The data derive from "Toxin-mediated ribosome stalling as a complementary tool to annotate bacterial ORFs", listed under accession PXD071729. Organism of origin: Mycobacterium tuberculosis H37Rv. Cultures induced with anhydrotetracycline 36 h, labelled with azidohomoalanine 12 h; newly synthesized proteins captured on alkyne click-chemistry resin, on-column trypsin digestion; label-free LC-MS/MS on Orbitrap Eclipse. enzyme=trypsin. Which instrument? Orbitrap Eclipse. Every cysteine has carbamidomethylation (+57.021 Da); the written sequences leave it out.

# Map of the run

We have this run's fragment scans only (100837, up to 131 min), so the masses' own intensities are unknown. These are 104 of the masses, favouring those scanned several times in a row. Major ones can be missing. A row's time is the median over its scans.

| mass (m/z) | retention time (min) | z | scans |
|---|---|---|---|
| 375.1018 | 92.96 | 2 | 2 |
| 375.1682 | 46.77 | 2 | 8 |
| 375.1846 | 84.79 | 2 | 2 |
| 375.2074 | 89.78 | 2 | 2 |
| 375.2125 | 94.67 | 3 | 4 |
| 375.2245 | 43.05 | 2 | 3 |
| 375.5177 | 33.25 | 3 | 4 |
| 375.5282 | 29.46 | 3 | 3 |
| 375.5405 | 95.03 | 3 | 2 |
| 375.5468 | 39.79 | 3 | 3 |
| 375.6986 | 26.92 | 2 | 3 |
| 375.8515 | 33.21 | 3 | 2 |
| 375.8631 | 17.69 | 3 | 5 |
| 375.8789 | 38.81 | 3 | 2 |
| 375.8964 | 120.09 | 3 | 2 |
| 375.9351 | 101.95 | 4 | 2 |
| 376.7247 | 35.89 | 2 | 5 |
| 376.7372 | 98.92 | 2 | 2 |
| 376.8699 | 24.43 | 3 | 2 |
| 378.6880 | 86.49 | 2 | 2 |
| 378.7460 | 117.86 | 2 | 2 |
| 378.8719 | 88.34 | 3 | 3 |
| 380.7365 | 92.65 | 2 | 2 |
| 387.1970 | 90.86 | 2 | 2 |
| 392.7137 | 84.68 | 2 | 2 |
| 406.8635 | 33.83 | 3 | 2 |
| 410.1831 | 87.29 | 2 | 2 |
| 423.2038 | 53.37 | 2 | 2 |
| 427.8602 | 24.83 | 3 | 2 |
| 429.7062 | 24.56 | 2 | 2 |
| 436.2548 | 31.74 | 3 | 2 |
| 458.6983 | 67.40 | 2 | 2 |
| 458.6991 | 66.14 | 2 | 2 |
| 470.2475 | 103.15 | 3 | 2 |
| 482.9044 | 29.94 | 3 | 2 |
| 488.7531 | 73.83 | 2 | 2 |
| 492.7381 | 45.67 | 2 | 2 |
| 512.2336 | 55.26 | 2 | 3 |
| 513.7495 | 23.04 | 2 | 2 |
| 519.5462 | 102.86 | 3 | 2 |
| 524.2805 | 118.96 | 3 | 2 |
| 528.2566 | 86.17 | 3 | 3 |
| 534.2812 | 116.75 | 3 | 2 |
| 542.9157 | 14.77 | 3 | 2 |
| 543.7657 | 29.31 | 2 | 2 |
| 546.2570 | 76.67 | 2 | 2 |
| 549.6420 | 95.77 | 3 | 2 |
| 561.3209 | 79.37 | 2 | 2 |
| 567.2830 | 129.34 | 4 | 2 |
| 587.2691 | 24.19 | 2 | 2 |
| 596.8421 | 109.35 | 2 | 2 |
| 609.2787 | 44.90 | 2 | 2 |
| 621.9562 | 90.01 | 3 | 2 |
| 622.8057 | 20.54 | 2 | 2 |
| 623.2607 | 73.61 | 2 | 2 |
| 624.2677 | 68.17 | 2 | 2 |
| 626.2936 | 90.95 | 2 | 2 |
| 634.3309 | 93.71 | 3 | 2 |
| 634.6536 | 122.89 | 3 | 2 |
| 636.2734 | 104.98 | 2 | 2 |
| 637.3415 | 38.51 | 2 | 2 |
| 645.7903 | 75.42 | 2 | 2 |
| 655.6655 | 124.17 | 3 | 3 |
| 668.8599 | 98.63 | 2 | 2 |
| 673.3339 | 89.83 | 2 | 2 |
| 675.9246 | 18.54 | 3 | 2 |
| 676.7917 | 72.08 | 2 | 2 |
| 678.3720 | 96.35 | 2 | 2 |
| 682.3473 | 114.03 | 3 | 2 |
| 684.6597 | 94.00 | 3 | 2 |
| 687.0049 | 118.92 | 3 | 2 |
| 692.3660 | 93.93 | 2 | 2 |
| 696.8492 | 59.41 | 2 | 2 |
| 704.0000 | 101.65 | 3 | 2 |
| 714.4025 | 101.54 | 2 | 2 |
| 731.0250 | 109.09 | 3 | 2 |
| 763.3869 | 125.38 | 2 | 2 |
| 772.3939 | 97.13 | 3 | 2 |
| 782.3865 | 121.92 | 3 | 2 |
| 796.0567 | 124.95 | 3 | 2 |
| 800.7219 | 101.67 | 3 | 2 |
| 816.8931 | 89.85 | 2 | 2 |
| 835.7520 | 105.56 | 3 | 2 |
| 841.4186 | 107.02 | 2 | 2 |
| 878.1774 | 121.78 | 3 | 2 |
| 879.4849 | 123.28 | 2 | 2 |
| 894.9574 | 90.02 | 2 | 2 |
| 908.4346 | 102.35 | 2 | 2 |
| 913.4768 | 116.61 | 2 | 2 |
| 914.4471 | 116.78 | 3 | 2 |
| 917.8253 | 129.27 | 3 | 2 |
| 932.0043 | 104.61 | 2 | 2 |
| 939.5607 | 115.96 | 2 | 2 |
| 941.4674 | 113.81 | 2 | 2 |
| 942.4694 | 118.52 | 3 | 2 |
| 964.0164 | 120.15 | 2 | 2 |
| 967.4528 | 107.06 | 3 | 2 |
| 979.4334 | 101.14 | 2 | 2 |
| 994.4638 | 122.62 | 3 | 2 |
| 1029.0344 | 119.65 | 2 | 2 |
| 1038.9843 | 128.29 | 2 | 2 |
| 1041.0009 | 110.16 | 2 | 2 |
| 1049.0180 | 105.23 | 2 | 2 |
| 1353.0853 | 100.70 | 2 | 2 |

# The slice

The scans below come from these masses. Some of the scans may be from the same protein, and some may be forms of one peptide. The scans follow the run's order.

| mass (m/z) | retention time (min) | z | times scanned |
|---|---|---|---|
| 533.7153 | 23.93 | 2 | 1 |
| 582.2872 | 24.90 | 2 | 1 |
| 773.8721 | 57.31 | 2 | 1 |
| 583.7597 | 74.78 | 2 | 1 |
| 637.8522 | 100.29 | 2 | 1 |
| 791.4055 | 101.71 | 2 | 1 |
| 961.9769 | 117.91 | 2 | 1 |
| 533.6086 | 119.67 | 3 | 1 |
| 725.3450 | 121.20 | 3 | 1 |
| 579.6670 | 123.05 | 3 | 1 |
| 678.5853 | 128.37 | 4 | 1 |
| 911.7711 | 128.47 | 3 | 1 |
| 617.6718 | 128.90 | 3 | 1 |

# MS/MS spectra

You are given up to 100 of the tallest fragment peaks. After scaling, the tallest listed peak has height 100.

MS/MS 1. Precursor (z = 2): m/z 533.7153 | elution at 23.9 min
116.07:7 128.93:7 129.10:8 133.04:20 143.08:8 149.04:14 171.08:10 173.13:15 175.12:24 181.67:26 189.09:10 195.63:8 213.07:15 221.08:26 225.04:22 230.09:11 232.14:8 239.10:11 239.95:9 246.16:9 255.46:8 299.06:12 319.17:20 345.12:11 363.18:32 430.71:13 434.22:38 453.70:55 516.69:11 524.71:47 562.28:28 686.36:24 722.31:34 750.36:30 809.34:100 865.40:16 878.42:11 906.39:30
Ranked matches: {"CPSCQAGMR": "99%"}
Protein: Alcohol dehydrogenase B (adhB, P9WQC7)
What each peak is: 809.34 is y_7, 453.70 is y_8++, 524.71 is p-H2O++, 434.22 is y_4, 722.31 is y_6, 363.18 is y_3, 906.39 is y_8, 562.28 is y_5, 175.12 is y_1, 133.04 is a_1, 230.09 is a_2, 345.12 is b_3

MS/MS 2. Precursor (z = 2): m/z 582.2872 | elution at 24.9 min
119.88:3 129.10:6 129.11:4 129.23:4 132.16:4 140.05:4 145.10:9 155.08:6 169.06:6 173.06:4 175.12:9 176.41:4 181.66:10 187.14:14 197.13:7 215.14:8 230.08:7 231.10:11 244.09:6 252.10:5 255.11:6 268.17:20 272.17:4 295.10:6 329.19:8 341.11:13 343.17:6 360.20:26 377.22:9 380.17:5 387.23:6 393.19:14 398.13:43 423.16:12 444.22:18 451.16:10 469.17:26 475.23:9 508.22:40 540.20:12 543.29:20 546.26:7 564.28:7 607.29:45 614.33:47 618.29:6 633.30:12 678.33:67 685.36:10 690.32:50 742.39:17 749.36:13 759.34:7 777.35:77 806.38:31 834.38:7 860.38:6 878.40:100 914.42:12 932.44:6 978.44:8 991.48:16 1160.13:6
Ranked matches: {"ATITSGSADGQR": "99%"}
Protein: Phthiocerol dimycocerosate exporter MmpL7 (mmpL7, P9WJU7)
What each peak is: 878.40 is y_9, 777.35 is y_8, 690.32 is y_7, 360.20 is y_3, 268.17 is b_3-H2O, 991.48 is y_10, 633.30 is y_6, 175.12 is y_1, 145.10 is a_2, 475.23 is y_4, 759.34 is y_8-H2O, 546.26 is y_5, 387.23 is b_4, 860.38 is y_9-H2O, 155.08 is b_2-H2O, 380.17 is y_8-H2O++
Looks chimeric with: EGGDGAAVDAM[+15.9949]R, 2+, precursor 582.75. Ions: 244.09 is b_3, 393.19 is y_3, 508.22 is y_4, 607.29 is y_5, 678.33 is y_6, 749.36 is y_7, 806.38 is y_8, 978.44 is y_10

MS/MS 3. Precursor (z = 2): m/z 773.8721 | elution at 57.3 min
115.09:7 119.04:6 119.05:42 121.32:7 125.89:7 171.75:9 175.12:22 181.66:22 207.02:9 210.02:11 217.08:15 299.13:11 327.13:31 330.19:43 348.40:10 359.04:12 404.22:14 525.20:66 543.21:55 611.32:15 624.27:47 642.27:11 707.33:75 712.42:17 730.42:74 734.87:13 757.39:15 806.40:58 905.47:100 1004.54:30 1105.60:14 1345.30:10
Ranked matches: {"[-17.0265]-QSGADTVVVSSETAGR": "99%"}
Protein: Possible transmembrane cation transporter (Rv3200c, O53346)
What each peak is: 905.47 is y_9, 707.33 is y_7, 525.20 is b_6-H2O, 806.40 is y_8, 543.21 is b_6, 624.27 is b_7-H2O, 327.13 is b_4, 1004.54 is y_10, 175.12 is y_1, 217.08 is int. DT, 404.22 is y_4, 642.27 is b_7, 299.13 is a_4

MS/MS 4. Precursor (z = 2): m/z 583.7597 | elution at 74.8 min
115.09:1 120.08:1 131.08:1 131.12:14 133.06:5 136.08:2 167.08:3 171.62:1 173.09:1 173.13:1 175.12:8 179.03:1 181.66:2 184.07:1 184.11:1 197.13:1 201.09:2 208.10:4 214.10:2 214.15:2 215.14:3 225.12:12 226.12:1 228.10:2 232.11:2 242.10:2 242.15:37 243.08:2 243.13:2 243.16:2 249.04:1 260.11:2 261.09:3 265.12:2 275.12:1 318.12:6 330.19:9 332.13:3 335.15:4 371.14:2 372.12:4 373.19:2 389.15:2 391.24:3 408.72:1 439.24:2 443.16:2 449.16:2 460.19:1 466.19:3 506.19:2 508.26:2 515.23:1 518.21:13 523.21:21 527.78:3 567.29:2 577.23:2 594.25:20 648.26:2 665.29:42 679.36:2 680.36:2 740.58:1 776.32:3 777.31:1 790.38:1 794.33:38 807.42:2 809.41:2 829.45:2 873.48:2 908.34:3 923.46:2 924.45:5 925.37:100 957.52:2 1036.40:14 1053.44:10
Ranked matches: {"IQMEAAGMCR": "99%"}
Protein: Alcohol dehydrogenase B (adhB, P9WQC7)
What each peak is: 925.37 is y_8, 665.29 is y_6, 794.33 is y_7, 242.15 is b_2, 523.21 is y_4, 594.25 is y_5, 1036.40 is y_9-NH3, 518.21 is y_9-H2O++, 225.12 is b_2-NH3, 1053.44 is y_9, 175.12 is y_1, 318.12 is y_2-NH3, 335.15 is y_2, 332.13 is int. MEA, 776.32 is y_7-H2O, 908.34 is y_8-NH3, 261.09 is int. ME, 466.19 is y_3, 506.19 is y_4-NH3, 577.23 is y_5-NH3, 373.19 is b_3, 243.08 is int. ME-H2O, 232.11 is int. QM-CO, 389.15 is int. QME, 201.09 is int. EA, 260.11 is int. QM, 214.15 is a_2, 648.26 is y_6-NH3, 371.14 is int. QME-H2O, 777.31 is y_7-NH3, 173.09 is int. EA-CO

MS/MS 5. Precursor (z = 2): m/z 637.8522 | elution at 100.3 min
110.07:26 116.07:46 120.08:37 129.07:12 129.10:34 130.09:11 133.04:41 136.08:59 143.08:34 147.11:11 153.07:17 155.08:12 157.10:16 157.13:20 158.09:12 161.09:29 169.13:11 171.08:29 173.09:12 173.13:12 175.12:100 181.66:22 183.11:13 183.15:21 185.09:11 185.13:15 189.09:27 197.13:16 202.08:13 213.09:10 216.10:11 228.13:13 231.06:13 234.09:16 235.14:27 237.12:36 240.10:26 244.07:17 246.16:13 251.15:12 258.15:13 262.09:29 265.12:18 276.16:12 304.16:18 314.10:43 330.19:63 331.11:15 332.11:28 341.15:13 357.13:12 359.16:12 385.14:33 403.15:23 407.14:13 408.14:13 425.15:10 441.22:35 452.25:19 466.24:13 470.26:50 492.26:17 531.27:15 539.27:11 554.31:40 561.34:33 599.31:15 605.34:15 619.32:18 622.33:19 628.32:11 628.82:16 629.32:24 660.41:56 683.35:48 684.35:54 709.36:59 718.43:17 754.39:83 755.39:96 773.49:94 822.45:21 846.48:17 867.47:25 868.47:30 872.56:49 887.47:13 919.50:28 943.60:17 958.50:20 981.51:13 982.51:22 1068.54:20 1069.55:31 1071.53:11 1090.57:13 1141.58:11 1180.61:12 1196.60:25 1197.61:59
Ranked matches: {"DDTAVLVTLTAR": "99%"}
Protein: Possible transmembrane cation transporter (Rv3200c, O53346)
What each peak is: 175.12 is y_1, 773.49 is y_7, 660.41 is y_6, 872.56 is y_8, 314.10 is b_3-H2O, 561.34 is y_5, 385.14 is b_4-H2O, 332.11 is b_3, 403.15 is b_4, 943.60 is y_9, 246.16 is y_2, 231.06 is b_2, 158.09 is y_1-NH3
Looks chimeric with: STCTYVGASNLAELHER, 3+, precursor 636.64. Ions: 189.09 is b_2, 304.16 is y_2, 441.22 is y_3, 554.31 is y_4, 683.35 is y_5, 754.39 is y_6, 867.47 is y_7, 981.51 is y_8, 1196.60 is y_11

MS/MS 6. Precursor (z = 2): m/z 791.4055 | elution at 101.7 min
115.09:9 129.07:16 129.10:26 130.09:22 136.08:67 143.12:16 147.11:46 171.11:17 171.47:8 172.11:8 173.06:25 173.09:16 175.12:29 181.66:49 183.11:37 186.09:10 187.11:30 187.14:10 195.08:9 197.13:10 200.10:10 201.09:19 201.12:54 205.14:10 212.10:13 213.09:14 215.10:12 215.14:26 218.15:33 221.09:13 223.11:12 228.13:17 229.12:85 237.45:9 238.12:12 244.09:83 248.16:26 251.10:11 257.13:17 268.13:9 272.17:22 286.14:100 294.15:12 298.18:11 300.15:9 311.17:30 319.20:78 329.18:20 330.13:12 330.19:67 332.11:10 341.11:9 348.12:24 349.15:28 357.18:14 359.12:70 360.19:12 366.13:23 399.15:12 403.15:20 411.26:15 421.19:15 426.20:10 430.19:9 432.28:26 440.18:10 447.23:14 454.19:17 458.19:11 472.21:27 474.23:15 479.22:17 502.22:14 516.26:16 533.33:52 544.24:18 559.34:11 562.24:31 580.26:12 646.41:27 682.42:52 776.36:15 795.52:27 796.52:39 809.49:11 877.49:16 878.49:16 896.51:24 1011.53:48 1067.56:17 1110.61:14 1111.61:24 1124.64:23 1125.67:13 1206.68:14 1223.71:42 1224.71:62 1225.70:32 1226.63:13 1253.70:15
Ranked matches: {"LDGADVDSYLTITAK": "99%"}
Protein: Alcohol dehydrogenase B (adhB, P9WQC7)
What each peak is: 286.14 is b_3, 229.12 is b_2, 244.09 is int. DGA, 319.20 is y_3, 359.12 is int. DGAD, 136.08 is Imm-Y, 201.12 is a_2, 533.33 is y_5, 1011.53 is y_9, 147.11 is y_1, 218.15 is y_2, 646.41 is y_6, 472.21 is b_5, 129.10 is y_1-H2O, 432.28 is y_4, 896.51 is y_8, 348.12 is int. DSY-H2O, 366.13 is int. DSY, 130.09 is y_1-NH3, 329.18 is a_4, 454.19 is b_5-H2O, 479.22 is int. DSYL, 878.49 is y_8-H2O, 1110.61 is y_10, 357.18 is b_4, 330.13 is int. DVD, 268.13 is b_3-H2O

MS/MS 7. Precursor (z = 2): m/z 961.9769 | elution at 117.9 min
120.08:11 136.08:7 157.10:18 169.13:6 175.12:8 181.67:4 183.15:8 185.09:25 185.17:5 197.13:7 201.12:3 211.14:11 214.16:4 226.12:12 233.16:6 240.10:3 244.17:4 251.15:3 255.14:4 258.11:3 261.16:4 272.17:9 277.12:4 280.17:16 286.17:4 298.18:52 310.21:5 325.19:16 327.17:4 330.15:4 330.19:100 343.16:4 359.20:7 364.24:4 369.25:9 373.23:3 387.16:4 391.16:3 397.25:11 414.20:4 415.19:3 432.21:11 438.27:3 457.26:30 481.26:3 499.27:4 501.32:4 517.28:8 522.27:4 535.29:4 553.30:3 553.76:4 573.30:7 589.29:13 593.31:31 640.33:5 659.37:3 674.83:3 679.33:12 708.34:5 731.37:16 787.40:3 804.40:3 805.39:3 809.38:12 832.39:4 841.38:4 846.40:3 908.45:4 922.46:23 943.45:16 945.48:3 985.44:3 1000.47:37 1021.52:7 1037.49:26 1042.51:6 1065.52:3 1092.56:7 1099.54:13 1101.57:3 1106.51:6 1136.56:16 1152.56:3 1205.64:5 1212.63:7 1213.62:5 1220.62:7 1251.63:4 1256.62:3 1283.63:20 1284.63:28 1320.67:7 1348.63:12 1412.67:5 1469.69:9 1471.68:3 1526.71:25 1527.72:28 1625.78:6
Ranked matches: {"SPLVGGEFVDLTDAYSPR": "99%"}
Protein: Purine nucleoside phosphorylase (punA, P9WP01)
What each peak is: 298.18 is b_3, 593.31 is y_5, 1284.63 is y_11 13C, 1527.72 is y_14 13C, 1037.49 is y_9, 185.09 is b_2, 1526.71 is y_14, 922.46 is y_8, 1283.63 is y_11, 157.10 is a_2, 280.17 is b_3-H2O, 1136.56 is y_10, 809.38 is y_7, 397.25 is b_4, 120.08 is Imm-F, 369.25 is a_4, 1469.69 is y_13, 272.17 is y_2, 175.12 is y_1, 136.08 is Imm-Y, 359.20 is y_3, 1625.78 is y_15, 640.33 is b_7, 1412.67 is y_12, 708.34 is y_6, 310.21 is int. PLV, 522.27 is y_4, 255.14 is y_2-NH3, 343.16 is int. VGGE, 391.16 is int. GGEF, 787.40 is b_8, 553.30 is int. PLVGGE

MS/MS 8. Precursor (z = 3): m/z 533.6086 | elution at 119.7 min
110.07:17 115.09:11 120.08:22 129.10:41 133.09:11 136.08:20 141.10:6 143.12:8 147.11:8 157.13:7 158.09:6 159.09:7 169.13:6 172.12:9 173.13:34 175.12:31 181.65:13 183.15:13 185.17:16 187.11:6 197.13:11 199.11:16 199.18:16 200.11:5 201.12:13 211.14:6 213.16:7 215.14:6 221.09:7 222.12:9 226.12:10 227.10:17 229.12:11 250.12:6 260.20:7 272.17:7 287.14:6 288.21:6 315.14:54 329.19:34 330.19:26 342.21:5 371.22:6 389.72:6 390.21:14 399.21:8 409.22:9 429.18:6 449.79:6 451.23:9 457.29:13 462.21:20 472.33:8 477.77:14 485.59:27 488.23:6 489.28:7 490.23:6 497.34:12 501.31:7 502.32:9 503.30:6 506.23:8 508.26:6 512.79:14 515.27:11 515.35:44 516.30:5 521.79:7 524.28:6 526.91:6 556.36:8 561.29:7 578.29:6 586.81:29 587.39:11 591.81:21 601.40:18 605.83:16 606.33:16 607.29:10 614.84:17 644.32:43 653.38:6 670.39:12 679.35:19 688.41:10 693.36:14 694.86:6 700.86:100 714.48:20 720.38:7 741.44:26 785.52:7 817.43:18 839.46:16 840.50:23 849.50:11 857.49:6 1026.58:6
Ranked matches: {"GSPEWW[+15.9949]VANVKPGR": "55%", "GSPEW[+15.9949]WVANVKPGR": "20%", "anything else": "25%"}
The peaks do not settle the modification site.
Protein: Large ribosomal subunit protein uL16 (rplP, P9WHD5), if the peptide is right
What each peak is (top candidate): 329.19 is y_3, 175.12 is y_1, 485.59 is y_12+++, 741.44 is y_7, 840.50 is y_8, 679.35 is y_11++, 614.84 is y_10++, 606.33 is y_10-NH3++, 457.29 is y_4, 670.39 is y_6, 556.36 is y_5, 521.79 is y_9++, 159.09 is Imm-W, 371.22 is y_7++, 158.09 is y_1-NH3, 653.38 is y_6-NH3

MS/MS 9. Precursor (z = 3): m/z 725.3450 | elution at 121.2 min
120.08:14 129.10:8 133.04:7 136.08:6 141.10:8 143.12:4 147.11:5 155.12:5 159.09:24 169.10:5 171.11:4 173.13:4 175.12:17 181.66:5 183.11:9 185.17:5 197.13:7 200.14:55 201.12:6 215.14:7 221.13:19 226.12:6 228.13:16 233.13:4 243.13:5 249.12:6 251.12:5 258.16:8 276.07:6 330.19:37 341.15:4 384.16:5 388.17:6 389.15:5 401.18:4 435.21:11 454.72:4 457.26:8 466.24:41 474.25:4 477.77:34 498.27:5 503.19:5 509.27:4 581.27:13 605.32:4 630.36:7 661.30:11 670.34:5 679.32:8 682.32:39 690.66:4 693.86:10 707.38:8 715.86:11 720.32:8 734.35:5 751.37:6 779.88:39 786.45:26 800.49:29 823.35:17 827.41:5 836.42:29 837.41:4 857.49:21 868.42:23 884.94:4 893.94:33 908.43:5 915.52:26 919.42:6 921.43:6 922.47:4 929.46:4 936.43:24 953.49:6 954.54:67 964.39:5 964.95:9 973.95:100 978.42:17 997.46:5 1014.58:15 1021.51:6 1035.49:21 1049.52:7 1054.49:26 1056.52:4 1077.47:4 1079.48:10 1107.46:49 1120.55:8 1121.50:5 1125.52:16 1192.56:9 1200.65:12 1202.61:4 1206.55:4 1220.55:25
Ranked matches: unidentified

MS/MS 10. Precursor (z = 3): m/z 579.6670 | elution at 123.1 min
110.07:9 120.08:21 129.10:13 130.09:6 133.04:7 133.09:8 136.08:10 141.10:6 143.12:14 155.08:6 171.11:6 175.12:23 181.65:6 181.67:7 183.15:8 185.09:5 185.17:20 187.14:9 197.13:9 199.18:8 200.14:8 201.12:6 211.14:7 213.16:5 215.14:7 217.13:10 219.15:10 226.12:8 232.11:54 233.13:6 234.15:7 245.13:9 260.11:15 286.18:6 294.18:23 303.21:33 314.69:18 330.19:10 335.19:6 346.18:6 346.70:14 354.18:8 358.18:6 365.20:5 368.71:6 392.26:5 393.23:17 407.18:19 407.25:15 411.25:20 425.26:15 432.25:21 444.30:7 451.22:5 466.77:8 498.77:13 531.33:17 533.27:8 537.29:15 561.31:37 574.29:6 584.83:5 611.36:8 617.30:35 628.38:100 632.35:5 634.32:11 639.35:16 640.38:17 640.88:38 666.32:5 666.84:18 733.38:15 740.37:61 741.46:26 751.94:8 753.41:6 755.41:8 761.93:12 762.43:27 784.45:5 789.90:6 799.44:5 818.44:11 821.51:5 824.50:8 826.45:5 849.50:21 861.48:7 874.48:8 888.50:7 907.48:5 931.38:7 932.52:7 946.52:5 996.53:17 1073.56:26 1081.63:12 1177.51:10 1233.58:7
Ranked matches: {"AVNRPTPLM[+15.9949]LPSVAVR": "99%"}
Protein: Epimerase family protein Rv2216 (Rv2216, P9WGP7)
What each peak is: 628.38 is y_6, 741.46 is y_7, 175.12 is y_1, 849.50 is b_8, 314.69 is y_6++, 996.53 is b_9, 531.33 is y_5, 639.35 is b_6, 425.26 is b_8++, 143.12 is a_2, 498.77 is b_9++, 824.50 is y_8-CH4SO, 611.36 is y_6-NH3, 444.30 is y_4, 888.50 is y_8, 368.71 is b_7++, 171.11 is b_2, 358.18 is int. PLM[+15.9949], 821.51 is a_8
Looks chimeric with: CVFVCPDKVSEDKR, 3+, precursor 580.28. Ions: 260.11 is b_2, 303.21 is y_2, 407.18 is b_3, 634.32 is y_5, 861.48 is y_7, 1073.56 is y_9

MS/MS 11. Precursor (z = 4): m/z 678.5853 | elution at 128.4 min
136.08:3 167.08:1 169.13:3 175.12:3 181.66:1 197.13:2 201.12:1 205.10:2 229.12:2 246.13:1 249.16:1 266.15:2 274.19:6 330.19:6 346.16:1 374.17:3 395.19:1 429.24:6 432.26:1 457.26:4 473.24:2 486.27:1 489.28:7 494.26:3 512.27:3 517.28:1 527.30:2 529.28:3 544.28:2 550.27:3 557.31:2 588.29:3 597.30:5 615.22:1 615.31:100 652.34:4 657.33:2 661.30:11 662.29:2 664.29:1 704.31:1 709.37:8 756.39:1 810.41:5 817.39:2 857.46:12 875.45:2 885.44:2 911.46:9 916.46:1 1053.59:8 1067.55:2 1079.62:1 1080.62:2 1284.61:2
Ranked matches: {"IDPSVPFEVACLVGCGVTTGYGSAVR": "99%"}
Protein: Alcohol dehydrogenase B (adhB, P9WQC7)
What each peak is: 911.46 is y_9, 709.37 is y_7, 489.28 is y_5, 274.19 is y_2, 810.41 is y_8, 652.34 is y_6, 494.26 is b_5-H2O, 175.12 is y_1, 512.27 is b_5, 374.17 is int. PFE, 136.08 is Imm-Y, 1067.55 is y_11, 1284.61 is y_13, 657.33 is int. PSVPFE, 229.12 is b_2, 885.44 is b_8, 473.24 is int. VPFE, 544.28 is int. PFEVA, 395.19 is b_4-H2O, 704.31 is int. PFEVAC, 756.39 is b_7, 201.12 is a_2, 432.26 is y_4

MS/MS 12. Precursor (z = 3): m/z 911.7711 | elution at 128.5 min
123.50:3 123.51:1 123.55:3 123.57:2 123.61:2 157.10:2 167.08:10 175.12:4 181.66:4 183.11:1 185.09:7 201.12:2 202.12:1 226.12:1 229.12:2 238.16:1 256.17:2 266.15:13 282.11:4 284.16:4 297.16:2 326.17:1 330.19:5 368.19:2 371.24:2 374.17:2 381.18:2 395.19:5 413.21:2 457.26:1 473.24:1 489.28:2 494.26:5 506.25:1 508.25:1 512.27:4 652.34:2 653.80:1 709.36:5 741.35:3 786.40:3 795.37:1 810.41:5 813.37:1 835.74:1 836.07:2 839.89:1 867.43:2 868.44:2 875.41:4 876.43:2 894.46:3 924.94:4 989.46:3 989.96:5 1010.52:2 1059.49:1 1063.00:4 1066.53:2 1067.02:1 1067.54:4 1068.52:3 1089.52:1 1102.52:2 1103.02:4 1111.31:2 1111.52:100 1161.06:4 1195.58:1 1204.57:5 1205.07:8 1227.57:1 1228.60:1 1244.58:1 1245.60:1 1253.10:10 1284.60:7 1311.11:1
Ranked matches: unidentified

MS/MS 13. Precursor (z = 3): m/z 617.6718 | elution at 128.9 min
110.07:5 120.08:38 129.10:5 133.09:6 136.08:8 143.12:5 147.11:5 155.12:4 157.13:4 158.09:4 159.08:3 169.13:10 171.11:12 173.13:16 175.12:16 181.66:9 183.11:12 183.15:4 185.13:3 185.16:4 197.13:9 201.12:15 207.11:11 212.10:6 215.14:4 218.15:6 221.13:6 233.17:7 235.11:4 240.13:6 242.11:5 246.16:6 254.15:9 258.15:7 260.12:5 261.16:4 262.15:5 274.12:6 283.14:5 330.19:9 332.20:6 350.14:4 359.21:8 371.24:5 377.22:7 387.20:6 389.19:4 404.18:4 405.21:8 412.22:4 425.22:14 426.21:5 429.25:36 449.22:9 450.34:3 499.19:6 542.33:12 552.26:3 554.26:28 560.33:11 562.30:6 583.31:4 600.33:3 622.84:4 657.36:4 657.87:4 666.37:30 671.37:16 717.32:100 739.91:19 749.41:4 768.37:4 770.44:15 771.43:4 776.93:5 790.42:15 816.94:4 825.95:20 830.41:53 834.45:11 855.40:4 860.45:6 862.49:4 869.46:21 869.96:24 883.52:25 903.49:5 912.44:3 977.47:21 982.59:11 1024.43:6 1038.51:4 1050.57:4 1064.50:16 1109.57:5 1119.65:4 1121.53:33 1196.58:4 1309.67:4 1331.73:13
Ranked matches: {"LSATFPDHVLVELPNAK": "99%"}
Protein: Haloalkane dehalogenase 2 (dhmA2, P9WMS1)
What each peak is: 120.08 is Imm-F, 429.25 is y_4, 666.37 is y_12++, 883.52 is y_8, 869.96 is y_16++ 13C, 869.46 is y_16++, 825.95 is y_15++, 739.91 is y_13++, 671.37 is y_6, 173.13 is a_2, 790.42 is y_14++, 770.44 is y_7, 201.12 is b_2, 1331.73 is y_12, 542.33 is y_5, 183.11 is b_2-H2O, 982.59 is y_9, 560.33 is y_10++, 449.22 is int. PDHV, 254.15 is b_3-H2O, 218.15 is y_2, 332.20 is y_3, 860.45 is y_16-H2O++, 562.30 is int. PDHVL, 242.11 is int. SAT-H2O, 147.11 is y_1, 283.14 is int. PNA, 129.10 is y_1-H2O, 426.21 is b_8-H2O++, 260.12 is int. SAT, 110.07 is Imm-H, 657.87 is y_12-H2O++ 13C, 412.22 is y_4-NH3, 816.94 is y_15-H2O++, 657.36 is y_12-H2O++, 1309.67 is b_12, 1119.65 is y_10

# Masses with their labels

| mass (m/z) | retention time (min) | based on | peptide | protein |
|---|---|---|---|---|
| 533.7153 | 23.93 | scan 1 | CPSCQAGMR | adhB |
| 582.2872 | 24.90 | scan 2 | ATITSGSADGQR | mmpL7 |
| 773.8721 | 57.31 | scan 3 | [-17.0265]-QSGADTVVVSSETAGR | Possible transmembrane cation transporter (O53346) |
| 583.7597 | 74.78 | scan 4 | IQMEAAGMCR | adhB |
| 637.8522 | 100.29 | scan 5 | DDTAVLVTLTAR | Possible transmembrane cation transporter (O53346) |
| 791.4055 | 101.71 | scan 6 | LDGADVDSYLTITAK | adhB |
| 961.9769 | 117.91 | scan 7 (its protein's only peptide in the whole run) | SPLVGGEFVDLTDAYSPR | punA (rests on one peptide) |
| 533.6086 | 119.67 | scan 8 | GSPEWW[+15.9949]VANVKPGR (uncertain) | rplP, if the peptide is right |
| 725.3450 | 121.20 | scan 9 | unknown | - |
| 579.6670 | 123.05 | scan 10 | AVNRPTPLM[+15.9949]LPSVAVR | Rv2216 |
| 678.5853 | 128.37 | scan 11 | IDPSVPFEVACLVGCGVTTGYGSAVR | adhB |
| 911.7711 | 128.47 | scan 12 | unknown | - |
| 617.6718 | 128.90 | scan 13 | LSATFPDHVLVELPNAK | dhmA2 |

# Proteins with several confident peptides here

- Scans 1, 4, 6 and 11: 4 peptides of Alcohol dehydrogenase B (adhB, P9WQC7). These scans cover residues 32-41, 95-103, 155-180 and 265-279 of its 375 residues.
- Scans 3 and 5: 2 peptides of Possible transmembrane cation transporter (Rv3200c, O53346). These scans cover residues 224-235 and 258-273 of its 355 residues.